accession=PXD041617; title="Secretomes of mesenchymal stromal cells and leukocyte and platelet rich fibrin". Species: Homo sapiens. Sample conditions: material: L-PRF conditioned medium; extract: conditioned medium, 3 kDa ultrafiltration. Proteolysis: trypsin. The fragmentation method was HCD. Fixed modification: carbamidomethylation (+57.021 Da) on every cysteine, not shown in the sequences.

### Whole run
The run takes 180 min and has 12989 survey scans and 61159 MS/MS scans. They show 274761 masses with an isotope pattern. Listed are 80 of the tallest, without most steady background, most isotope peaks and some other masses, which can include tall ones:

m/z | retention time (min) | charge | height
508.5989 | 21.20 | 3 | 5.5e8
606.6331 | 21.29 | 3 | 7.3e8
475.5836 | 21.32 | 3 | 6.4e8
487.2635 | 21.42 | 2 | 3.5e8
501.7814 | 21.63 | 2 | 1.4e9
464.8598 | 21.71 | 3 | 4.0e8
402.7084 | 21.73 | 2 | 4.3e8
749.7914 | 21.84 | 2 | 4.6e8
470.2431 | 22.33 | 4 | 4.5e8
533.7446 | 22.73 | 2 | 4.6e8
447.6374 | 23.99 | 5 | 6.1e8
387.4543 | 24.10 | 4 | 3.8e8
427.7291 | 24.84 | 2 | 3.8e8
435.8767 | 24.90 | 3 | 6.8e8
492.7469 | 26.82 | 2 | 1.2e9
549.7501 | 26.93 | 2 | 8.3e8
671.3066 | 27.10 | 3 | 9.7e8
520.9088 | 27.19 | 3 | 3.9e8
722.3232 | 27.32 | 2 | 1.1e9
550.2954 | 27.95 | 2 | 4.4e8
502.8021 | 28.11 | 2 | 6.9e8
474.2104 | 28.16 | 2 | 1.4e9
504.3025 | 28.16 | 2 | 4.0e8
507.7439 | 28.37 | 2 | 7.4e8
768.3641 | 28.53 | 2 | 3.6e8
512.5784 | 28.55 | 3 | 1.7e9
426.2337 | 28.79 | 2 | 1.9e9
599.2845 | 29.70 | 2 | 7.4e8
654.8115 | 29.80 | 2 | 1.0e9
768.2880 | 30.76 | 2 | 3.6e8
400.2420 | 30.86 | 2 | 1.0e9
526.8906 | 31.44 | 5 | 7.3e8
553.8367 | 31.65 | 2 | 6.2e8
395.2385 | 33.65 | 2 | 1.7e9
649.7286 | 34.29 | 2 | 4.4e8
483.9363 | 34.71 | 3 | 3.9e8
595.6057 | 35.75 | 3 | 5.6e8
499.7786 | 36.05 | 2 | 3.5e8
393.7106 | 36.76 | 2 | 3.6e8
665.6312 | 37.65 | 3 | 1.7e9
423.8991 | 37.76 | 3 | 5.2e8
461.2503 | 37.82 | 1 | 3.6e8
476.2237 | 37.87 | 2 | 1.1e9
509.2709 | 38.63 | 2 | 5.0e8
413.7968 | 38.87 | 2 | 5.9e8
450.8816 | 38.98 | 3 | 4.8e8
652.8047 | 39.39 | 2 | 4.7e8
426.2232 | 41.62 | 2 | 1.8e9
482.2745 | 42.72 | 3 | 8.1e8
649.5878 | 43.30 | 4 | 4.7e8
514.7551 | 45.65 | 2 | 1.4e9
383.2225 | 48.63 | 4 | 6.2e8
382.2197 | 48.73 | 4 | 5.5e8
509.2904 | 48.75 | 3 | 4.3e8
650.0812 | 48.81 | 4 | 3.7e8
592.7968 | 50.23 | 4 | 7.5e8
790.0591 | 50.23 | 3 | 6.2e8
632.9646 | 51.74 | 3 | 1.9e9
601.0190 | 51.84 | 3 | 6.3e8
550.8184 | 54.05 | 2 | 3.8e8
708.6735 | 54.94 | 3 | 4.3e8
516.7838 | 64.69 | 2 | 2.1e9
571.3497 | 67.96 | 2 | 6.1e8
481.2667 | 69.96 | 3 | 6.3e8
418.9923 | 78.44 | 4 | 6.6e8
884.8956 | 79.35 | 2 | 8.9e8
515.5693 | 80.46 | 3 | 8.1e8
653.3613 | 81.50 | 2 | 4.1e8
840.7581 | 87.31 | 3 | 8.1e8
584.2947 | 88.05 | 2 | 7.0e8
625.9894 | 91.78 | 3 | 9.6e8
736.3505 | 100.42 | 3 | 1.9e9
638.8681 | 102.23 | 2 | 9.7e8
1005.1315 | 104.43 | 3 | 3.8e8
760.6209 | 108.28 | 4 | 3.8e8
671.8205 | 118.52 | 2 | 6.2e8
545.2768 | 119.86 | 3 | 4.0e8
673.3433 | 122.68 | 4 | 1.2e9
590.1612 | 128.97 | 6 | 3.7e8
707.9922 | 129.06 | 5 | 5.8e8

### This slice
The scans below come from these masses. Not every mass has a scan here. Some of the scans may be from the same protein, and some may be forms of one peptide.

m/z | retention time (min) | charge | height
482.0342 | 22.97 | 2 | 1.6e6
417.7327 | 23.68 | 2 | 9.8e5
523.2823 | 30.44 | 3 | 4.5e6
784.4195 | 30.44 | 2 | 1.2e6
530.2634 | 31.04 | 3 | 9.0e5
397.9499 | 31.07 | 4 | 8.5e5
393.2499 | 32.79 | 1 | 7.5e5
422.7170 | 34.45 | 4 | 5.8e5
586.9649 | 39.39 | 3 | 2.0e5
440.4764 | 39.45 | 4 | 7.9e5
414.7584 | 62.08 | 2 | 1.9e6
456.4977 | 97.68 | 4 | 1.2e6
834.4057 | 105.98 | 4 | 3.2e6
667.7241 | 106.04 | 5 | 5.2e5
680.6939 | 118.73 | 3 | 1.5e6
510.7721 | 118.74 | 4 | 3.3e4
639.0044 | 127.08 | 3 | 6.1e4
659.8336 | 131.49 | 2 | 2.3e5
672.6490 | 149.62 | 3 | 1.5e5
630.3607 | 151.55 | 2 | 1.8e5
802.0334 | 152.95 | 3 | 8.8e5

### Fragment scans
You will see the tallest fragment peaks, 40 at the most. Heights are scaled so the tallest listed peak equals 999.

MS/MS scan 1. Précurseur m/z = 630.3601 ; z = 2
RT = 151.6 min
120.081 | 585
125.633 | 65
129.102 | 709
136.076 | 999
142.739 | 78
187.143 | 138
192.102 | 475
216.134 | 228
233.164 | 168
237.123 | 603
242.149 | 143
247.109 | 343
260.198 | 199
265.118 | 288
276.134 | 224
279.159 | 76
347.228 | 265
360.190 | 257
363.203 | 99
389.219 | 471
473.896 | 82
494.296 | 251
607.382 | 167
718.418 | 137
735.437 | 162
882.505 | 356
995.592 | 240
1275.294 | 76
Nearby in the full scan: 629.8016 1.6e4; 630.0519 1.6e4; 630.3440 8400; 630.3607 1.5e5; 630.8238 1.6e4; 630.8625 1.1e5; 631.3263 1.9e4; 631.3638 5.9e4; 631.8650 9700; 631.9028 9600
Annotated peaks:
- y2, 260.198
- y3, 347.228
- y4, 494.296
- y5, 607.382
- y6, 735.437
- y7, 882.505
- y8, 995.592
- b2, 265.118
- y6-NH3, 718.418
- b2-H2O, 247.109
- b3-H2O, 360.190
- a2, 237.123
- internal SK, 216.134
- internal QI, 242.149
- internal FQ, 276.134
- internal FSK, 363.203
- internal LFQ, 389.219
- imm. F, 120.081
- imm. Y, 136.076
Candidate peptides:
  YTLFQIFSKI (probable)

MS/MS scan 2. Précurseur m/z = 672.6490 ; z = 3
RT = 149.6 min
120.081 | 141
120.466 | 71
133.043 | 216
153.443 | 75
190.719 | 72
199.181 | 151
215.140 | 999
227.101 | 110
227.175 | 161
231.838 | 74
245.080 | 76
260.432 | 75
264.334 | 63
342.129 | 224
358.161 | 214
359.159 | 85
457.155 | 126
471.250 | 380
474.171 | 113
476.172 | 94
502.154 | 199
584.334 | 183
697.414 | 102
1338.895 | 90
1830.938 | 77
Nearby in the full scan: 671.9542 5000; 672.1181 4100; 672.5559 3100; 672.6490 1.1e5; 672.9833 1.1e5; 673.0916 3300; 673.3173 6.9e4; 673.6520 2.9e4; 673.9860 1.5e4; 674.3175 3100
Annotated peaks:
- y2, 215.140
- b2, 227.175
- b4, 471.250
- b5, 584.334
- b6, 697.414
- a2, 199.181
- internal PE, 227.101
- internal DPE, 342.129
- internal LDE, 358.161
- internal DPED, 457.155
- imm. C(cam), 133.043
Candidate peptides:
  ILDELLQTCVDPEDCPV (probable)

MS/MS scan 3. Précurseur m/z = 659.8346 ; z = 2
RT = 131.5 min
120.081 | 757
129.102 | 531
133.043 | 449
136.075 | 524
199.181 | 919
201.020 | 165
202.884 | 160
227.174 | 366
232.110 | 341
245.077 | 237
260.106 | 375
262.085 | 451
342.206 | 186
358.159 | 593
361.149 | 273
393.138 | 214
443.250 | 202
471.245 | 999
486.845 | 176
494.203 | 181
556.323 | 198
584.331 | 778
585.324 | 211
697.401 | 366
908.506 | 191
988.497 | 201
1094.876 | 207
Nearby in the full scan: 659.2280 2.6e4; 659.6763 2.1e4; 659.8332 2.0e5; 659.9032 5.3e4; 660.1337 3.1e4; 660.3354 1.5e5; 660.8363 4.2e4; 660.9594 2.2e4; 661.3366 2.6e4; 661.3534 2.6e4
Compared with scan 2, the neutral mass is about 697.27 Da lighter. Recurring here: scan 2's b2, b4, b5 and b6.
Annotated peaks:
- y3, 393.138
- b2, 227.174
- b3, 342.206
- b4, 471.245
- b5, 584.331
- b6, 697.401
- b8-H2O, 908.506
- a2, 199.181
- a4, 443.250
- internal LDE, 358.159
- imm. C(cam), 133.043
Candidate peptides:
  ILDELLQTCVD (secure)

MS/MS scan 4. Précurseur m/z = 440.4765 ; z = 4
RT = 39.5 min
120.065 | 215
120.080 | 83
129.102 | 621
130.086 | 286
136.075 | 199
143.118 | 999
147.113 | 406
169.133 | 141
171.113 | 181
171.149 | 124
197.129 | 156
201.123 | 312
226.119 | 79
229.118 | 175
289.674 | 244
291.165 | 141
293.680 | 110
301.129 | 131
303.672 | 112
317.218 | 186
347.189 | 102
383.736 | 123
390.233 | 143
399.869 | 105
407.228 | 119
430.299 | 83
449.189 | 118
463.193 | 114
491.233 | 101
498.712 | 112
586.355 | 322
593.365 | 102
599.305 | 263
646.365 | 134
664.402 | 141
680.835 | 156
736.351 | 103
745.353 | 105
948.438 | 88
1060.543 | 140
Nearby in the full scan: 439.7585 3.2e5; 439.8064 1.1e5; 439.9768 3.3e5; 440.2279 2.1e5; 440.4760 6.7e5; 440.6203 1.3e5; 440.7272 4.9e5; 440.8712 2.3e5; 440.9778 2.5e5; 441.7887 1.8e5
Annotated peaks:
- y1, 147.113
- y3, 317.218
- y4, 430.299
- y5, 593.365
- y6, 664.402
- y10, 1060.543
- y11++, 599.305
- y11+++, 399.869
- y12++, 680.835
- y13++, 745.353
- b2, 171.113
- y1-H2O, 129.102
- y1-NH3, 130.086
- y13-H2O++, 736.351
- a2, 143.118
- internal VE-CO, 201.123
- internal VE, 229.118
- internal YH, 301.129
- imm. Y, 136.075
Candidate peptides:
  AVVEYHDGSHAYIGLK (secure)

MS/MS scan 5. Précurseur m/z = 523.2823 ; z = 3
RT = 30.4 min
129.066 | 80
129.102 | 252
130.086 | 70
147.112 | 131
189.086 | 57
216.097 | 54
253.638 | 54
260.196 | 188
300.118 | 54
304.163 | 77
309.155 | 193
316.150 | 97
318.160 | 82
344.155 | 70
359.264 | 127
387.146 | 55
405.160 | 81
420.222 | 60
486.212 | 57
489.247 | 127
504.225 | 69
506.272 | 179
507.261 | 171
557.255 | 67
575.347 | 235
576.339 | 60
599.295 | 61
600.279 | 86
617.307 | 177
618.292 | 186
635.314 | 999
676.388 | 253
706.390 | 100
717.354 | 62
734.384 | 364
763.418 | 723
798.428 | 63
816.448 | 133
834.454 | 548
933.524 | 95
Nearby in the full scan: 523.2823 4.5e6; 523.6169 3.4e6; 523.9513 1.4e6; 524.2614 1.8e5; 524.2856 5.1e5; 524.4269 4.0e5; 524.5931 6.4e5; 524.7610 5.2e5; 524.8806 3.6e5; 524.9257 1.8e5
Annotated peaks:
- y1, 147.112
- y2, 260.196
- y3, 359.264
- y6, 676.388
- y7, 763.418
- y8, 834.454
- y9, 933.524
- b4, 420.222
- b5, 507.261
- b6, 635.314
- b6++, 318.160
- b7, 734.384
- y1-H2O, 129.102
- y1-NH3, 130.086
- y8-H2O, 816.448
- b5-H2O, 489.247
- b6-H2O, 617.307
- b6-NH3, 618.292
- b6-H2O++, 309.155
- b7-NH3, 717.354
- a7, 706.390
- internal AG, 129.066
- internal ST, 189.086
- internal SQ, 216.097
- internal SEV, 316.150
- internal AGSQ, 344.155
- internal STSE, 405.160
Candidate peptides:
  KYAGSQVASTSEVLK (secure)

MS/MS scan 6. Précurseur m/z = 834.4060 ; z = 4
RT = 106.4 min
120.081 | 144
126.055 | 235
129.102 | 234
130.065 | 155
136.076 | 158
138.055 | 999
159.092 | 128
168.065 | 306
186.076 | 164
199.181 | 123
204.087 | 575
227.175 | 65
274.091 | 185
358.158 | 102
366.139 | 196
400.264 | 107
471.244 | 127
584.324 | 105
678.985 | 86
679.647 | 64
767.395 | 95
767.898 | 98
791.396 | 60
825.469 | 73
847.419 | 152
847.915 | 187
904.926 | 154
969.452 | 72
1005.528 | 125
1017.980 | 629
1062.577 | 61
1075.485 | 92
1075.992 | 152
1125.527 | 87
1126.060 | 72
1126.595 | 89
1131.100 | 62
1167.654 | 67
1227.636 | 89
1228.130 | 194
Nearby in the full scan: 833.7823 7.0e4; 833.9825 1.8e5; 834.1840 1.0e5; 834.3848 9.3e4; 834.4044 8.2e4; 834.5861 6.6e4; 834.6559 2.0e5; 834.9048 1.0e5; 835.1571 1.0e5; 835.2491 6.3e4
Against scan 2, this peptide measures about 1318.67 Da heavier. Recurring here: scan 2's b2, b4 and b5.
Annotated peaks:
- y14++, 767.395
- y15++, 847.419
- y16++, 904.926
- y17++, 969.452
- y18++, 1017.980
- y18+++, 678.985
- y19++, 1075.485
- b2, 227.175
- b4, 471.244
- b5, 584.324
- b7, 825.469
- y1-H2O, 129.102
- a2, 199.181
- internal LDE, 358.158
- imm. F, 120.081
- y14++ isotope, 767.898
- y15++ isotope, 847.915
- y19++ isotope, 1075.992
Candidate peptides:
  ILDELLQTCVDPEDCPVCEVAGRRFASGK (probable)

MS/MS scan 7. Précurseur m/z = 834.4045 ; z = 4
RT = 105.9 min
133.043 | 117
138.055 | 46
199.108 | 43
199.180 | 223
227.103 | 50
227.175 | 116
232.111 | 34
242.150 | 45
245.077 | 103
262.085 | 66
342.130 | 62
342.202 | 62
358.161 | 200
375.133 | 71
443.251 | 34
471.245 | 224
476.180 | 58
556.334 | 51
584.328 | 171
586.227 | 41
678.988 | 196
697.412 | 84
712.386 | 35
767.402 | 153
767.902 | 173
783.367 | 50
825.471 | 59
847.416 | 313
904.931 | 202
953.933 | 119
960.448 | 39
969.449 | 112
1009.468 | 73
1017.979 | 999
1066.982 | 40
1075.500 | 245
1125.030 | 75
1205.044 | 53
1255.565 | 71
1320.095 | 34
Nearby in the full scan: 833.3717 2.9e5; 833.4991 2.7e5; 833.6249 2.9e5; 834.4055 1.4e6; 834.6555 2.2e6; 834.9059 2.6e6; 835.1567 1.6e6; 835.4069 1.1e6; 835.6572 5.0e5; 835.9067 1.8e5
The same precursor as scan 6. Shared peaks include scan 6's b7, y14++, y15++, y16++, y17++, y18++, y18+++ and y19++.
Annotated peaks:
- y14++, 767.402
- y15++, 847.416
- y16++, 904.931
- y17++, 969.449
- y18++, 1017.979
- y18+++, 678.988
- y19++, 1075.500
- y20++, 1125.030
- y21++, 1205.044
- y22++, 1255.565
- b2, 227.175
- b3, 342.202
- b4, 471.245
- b5, 584.328
- b6, 697.412
- b7, 825.471
- y17-H2O++, 960.448
- y18-NH3++, 1009.468
- y19-NH3++, 1066.982
- a2, 199.180
- a4, 443.251
- a5, 556.334
- internal PE-CO, 199.108
- internal PE, 227.103
- internal LQ, 242.150
- internal DE, 245.077
- internal TC, 262.085
- internal DPE, 342.130
- internal LDE, 358.161
- internal CVD, 375.133
- internal TCVD, 476.180
- imm. C(cam), 133.043
- y14++ isotope, 767.902
Candidate peptides:
  ILDELLQTCVDPEDCPVCEVAGRRFASGK (secure)

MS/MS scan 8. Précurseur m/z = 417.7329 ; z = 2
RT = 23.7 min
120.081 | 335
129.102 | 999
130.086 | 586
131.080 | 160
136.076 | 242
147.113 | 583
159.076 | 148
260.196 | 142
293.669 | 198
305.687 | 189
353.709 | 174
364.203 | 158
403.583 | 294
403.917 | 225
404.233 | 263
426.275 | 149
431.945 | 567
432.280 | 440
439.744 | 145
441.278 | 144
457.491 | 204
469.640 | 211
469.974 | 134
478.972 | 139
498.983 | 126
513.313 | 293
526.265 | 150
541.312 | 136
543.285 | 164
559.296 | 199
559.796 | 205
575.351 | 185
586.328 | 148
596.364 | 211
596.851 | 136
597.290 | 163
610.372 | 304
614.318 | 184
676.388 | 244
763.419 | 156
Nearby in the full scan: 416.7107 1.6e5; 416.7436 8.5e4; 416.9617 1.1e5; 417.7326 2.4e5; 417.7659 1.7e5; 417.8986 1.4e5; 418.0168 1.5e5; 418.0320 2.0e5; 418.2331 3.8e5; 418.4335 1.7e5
Against scan 5, this peptide measures about 733.37 Da lighter. Recurring here: scan 5's y1, y2, y6 and y7.
Annotated peaks:
- y1, 147.113
- y2, 260.196
- y6, 676.388
- y7, 763.419
- b2, 159.076
- y1-H2O, 129.102
- y1-NH3, 130.086
- a2, 131.080
Candidate peptides:
  ASTSEVLK (secure)

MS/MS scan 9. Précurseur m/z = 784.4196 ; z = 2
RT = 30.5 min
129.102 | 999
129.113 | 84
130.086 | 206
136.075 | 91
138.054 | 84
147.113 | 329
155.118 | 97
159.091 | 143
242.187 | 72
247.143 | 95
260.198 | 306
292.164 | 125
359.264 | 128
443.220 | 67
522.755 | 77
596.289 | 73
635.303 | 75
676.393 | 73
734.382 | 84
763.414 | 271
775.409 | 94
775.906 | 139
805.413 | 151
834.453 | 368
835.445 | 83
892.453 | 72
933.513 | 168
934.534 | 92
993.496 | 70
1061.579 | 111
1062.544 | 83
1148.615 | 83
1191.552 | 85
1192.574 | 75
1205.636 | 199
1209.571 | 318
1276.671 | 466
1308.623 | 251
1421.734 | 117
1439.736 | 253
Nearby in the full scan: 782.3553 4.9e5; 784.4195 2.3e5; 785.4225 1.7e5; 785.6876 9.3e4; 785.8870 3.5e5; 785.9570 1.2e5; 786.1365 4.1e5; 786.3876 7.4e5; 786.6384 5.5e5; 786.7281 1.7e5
Same neutral mass as scan 5, in a different charge state and at about the same time. The peaks in common include that scan's b7, y1, y2, y3, y6, y7, y8 and y9.
Annotated peaks:
- y1, 147.113
- y2, 260.198
- y3, 359.264
- y6, 676.393
- y7, 763.414
- y8, 834.453
- y9, 933.513
- y10, 1061.579
- y11, 1148.615
- y12, 1205.636
- y13, 1276.671
- y14, 1439.736
- b2, 292.164
- b6, 635.303
- b7, 734.382
- b8, 805.413
- b9, 892.453
- b10, 993.496
- b12, 1209.571
- b13, 1308.623
- b14, 1421.734
- y1-H2O, 129.102
- y1-NH3, 130.086
- y2-H2O, 242.187
- b12-H2O, 1191.552
- b12-H2O++, 596.289
- parent-H2O++, 775.409
- parent-NH3++, 775.906
- imm. Y, 136.075
Candidate peptides:
  KYAGSQVASTSEVLK (secure)

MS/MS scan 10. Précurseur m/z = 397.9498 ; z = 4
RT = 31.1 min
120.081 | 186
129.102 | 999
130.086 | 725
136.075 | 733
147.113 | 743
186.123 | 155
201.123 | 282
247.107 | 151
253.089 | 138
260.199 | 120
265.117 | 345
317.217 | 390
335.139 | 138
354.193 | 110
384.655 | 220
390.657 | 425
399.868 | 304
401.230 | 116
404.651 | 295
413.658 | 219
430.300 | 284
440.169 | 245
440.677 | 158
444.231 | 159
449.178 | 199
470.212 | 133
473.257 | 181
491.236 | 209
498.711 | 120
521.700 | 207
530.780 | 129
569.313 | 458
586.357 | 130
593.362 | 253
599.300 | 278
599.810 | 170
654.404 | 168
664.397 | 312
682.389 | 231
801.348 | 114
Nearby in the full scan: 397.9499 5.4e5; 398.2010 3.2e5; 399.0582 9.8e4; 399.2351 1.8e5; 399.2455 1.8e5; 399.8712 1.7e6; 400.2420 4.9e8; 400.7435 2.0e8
Compared with scan 4, the neutral mass is about 170.11 Da lighter. Recurring here: that scan's y1, y3, y4, y5, y6, y11++ and y11+++.
Annotated peaks:
- y1, 147.113
- y2, 260.199
- y3, 317.217
- y4, 430.300
- y5, 593.362
- y6, 664.397
- y7++, 401.230
- y9++, 473.257
- y10++, 530.780
- y11++, 599.300
- y11+++, 399.868
- b9++, 498.711
- y1-H2O, 129.102
- y1-NH3, 130.086
- a2, 201.123
- internal HD, 253.089
- imm. Y, 136.075
Candidate peptides:
  VEYHDGSHAYIGLK (secure)

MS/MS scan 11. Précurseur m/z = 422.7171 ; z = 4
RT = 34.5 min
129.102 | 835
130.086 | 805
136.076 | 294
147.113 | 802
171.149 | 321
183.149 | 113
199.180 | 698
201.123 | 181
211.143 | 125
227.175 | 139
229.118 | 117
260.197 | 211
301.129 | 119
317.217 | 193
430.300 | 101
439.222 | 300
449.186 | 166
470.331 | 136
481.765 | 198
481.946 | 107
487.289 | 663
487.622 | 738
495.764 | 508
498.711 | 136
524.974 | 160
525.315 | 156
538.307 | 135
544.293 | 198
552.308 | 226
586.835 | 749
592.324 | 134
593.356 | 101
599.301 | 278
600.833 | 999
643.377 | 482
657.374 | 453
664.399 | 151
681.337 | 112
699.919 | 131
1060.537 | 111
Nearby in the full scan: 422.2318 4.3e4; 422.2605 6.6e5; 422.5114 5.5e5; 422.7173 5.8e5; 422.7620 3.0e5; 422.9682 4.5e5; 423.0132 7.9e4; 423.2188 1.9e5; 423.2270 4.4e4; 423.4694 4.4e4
Compared with scan 4, this peptide measures about 71.04 Da lighter. The peaks in common include scan 4's y1, y3, y4, y6, y10 and y11++.
Annotated peaks:
- y1, 147.113
- y2, 260.197
- y3, 317.217
- y4, 430.300
- y6, 664.399
- y10, 1060.537
- y11++, 599.301
- y1-H2O, 129.102
- y1-NH3, 130.086
- a2, 171.149
- imm. Y, 136.076
Candidate peptides:
  VVEYHDGSHAYIGLK (secure)

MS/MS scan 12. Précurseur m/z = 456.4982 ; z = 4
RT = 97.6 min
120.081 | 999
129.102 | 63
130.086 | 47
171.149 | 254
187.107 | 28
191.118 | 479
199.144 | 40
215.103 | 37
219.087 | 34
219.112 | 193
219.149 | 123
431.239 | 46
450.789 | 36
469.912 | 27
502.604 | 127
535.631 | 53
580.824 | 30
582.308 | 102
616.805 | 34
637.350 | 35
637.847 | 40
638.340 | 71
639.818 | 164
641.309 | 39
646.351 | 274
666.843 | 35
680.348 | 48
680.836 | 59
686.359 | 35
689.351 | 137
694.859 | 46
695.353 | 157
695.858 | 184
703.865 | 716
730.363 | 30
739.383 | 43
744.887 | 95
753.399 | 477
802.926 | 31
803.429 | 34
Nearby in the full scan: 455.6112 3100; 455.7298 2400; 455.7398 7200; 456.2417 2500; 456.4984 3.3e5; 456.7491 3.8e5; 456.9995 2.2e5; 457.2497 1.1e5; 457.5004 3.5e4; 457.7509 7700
Annotated peaks:
- y7++, 450.789
- y9++, 580.824
- y10++, 646.351
- y10+++, 431.239
- y11++, 703.865
- y12++, 753.399
- y12+++, 502.604
- y13++, 802.926
- y13+++, 535.631
- b2, 219.112
- y1-H2O, 129.102
- y1-NH3, 130.086
- y10-H2O++, 637.350
- y10-NH3++, 637.847
- y11-H2O++, 694.859
- y11-NH3++, 695.353
- y12-NH3++, 744.887
- a2, 191.118
- internal VV-CO, 171.149
- internal VD-CO, 187.107
- internal VV, 199.144
- internal VD, 215.103
- imm. F, 120.081
- y11-NH3++ isotope, 695.858
- y13++ isotope, 803.429
Candidate peptides:
  AFVVDMMERLRISQK (probable)

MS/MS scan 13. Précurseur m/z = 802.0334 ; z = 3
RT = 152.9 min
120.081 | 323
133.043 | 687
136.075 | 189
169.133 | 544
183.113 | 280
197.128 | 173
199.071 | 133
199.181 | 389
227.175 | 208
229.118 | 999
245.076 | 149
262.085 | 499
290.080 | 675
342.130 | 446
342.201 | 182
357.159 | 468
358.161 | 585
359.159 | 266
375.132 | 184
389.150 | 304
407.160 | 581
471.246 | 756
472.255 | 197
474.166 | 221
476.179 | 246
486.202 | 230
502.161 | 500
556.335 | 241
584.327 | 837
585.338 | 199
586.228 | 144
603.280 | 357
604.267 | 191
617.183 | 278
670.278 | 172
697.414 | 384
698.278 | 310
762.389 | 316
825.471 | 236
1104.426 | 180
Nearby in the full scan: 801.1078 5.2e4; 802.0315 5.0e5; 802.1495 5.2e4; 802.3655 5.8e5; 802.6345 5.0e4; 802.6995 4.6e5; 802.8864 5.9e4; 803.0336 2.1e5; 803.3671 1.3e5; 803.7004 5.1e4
Compared with scan 2, the neutral mass is about 388.15 Da heavier. Shared peaks include scan 2's b2, b4, b5 and b6. Moved by the same mass: that scan's y2 to 603.280 (y5 here).
Annotated peaks:
- y3, 407.160
- y5, 603.280
- y9, 1104.426
- b2, 227.175
- b3, 342.201
- b4, 471.246
- b5, 584.327
- b6, 697.414
- b7, 825.471
- y2-H2O, 229.118
- y3-H2O, 389.150
- a2, 199.181
- a5, 556.335
- internal DPE, 342.130
- internal CPV, 357.159
- internal LDE, 358.161
- internal CVD, 375.132
- internal TCVD, 476.179
- internal PVCE, 486.202
- internal PEDC, 502.161
- internal PEDCPV, 698.278
- imm. C(cam), 133.043
Candidate peptides:
  ILDELLQTCVDPEDCPVCEV (probable)

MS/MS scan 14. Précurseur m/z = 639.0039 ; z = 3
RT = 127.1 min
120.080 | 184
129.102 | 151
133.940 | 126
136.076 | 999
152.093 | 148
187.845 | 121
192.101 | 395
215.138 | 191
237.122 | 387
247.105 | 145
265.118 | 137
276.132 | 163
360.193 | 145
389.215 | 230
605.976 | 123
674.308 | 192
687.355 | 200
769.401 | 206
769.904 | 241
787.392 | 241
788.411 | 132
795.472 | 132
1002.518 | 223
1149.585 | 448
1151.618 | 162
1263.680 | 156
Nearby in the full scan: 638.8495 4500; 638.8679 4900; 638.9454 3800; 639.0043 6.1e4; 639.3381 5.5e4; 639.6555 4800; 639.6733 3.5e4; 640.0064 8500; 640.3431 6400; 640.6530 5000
Against scan 1, this peptide measures about 655.28 Da heavier. Shared peaks include scan 1's b2. Moved by the same mass: that scan's y3 to 1002.518 (y9 here), y4 to 1149.585 (y10 here).
Annotated peaks:
- y6, 674.308
- y7, 787.392
- y9, 1002.518
- y10, 1149.585
- y13++, 769.401
- b2, 265.118
- y12-NH3++, 687.355
- b2-H2O, 247.105
- b3-H2O, 360.193
- a2, 237.122
- internal TL, 215.138
- internal FQ, 276.132
- internal LFQ, 389.215
- imm. F, 120.080
- imm. Y, 136.076
- y13++ isotope, 769.904
Candidate peptides:
  YTLFQIFSKIDRPEAS (probable)

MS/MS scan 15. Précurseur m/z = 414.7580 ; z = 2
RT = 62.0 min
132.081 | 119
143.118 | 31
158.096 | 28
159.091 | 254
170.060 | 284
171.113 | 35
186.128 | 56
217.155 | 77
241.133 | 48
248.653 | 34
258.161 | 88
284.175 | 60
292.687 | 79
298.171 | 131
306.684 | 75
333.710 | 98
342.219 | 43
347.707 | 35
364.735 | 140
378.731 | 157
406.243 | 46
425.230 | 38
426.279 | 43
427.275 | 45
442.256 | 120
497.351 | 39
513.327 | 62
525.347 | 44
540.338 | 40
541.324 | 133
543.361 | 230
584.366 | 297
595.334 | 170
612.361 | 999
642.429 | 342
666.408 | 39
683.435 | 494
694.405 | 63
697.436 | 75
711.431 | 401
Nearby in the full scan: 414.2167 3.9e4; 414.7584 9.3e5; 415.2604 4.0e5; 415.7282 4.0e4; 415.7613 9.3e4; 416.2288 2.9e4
Annotated peaks:
- y2, 217.155
- y5, 543.361
- y6, 642.429
- b3, 442.256
- b4, 541.324
- b5, 612.361
- b5++, 306.684
- b6, 711.431
- b3-NH3, 425.230
- b5-NH3, 595.334
- b5-NH3++, 298.171
- b6-NH3, 694.405
- b6-NH3++, 347.707
- a2, 258.161
- a4, 513.327
- a5, 584.366
- a6, 683.435
- parent-NH3++, 406.243
- internal VA-CO, 143.118
- internal VA, 171.113
- internal VRVA, 426.279
- imm. W, 159.091
Candidate peptides:
  WVRVAVV (secure)

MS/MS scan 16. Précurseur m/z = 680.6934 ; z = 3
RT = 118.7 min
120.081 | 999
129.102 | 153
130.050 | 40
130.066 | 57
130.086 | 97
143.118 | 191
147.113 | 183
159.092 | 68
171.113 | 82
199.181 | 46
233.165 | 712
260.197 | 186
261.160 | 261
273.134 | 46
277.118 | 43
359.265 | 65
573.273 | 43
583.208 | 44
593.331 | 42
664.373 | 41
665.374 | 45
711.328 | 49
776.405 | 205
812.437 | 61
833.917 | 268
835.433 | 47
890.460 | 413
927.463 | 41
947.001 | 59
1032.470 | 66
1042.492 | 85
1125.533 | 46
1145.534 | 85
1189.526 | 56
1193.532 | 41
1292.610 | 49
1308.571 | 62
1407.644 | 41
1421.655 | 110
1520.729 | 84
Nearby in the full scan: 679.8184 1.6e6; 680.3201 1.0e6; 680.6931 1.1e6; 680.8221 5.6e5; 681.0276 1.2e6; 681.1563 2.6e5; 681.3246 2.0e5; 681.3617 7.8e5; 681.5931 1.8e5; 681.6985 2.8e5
Annotated peaks:
- y1, 147.113
- y2, 260.197
- y3, 359.265
- y14++, 776.405
- y15++, 833.917
- y16++, 890.460
- y17++, 947.001
- b2, 261.160
- y1-H2O, 129.102
- y1-NH3, 130.086
- a2, 233.165
- internal EF, 277.118
- imm. F, 120.081
Candidate peptides:
  FLLDGSSRLSEAEFEVLK (probable)

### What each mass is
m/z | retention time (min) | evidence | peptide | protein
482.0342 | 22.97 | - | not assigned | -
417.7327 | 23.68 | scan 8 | ASTSEVLK | VWF
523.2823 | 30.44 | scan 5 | KYAGSQVASTSEVLK | VWF
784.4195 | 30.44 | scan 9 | KYAGSQVASTSEVLK | VWF
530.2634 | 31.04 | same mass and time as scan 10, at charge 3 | VEYHDGSHAYIGLK | VWF
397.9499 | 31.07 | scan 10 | VEYHDGSHAYIGLK | VWF
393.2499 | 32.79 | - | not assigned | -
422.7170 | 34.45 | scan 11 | VVEYHDGSHAYIGLK | VWF
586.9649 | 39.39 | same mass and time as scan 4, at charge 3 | AVVEYHDGSHAYIGLK | VWF
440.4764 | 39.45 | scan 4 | AVVEYHDGSHAYIGLK | VWF
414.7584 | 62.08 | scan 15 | WVRVAVV | VWF
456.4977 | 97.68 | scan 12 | AFVVDMMERLRISQK | VWF
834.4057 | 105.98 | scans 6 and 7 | ILDELLQTCVDPEDCPVCEVAGRRFASGK | VWF
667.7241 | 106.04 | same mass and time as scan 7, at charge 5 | ILDELLQTCVDPEDCPVCEVAGRRFASGK | VWF
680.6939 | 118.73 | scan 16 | FLLDGSSRLSEAEFEVLK | VWF
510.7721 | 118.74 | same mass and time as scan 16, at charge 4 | FLLDGSSRLSEAEFEVLK | VWF
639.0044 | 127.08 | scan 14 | YTLFQIFSKIDRPEAS | VWF
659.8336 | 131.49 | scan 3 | ILDELLQTCVD | VWF
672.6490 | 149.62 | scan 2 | ILDELLQTCVDPEDCPV | VWF
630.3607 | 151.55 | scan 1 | YTLFQIFSKI | VWF
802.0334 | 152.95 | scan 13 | ILDELLQTCVDPEDCPVCEV | VWF

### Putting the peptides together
- Scans 1, 2, 3, 4, 5, 6, 7, 8, 9, 10, 11, 12, 13, 14, 15 and 16: 14 peptides of von Willebrand factor (VWF, P04275). These scans cover residues 1182-1210, 1280-1332 and 1348-1378 of its 2813 residues.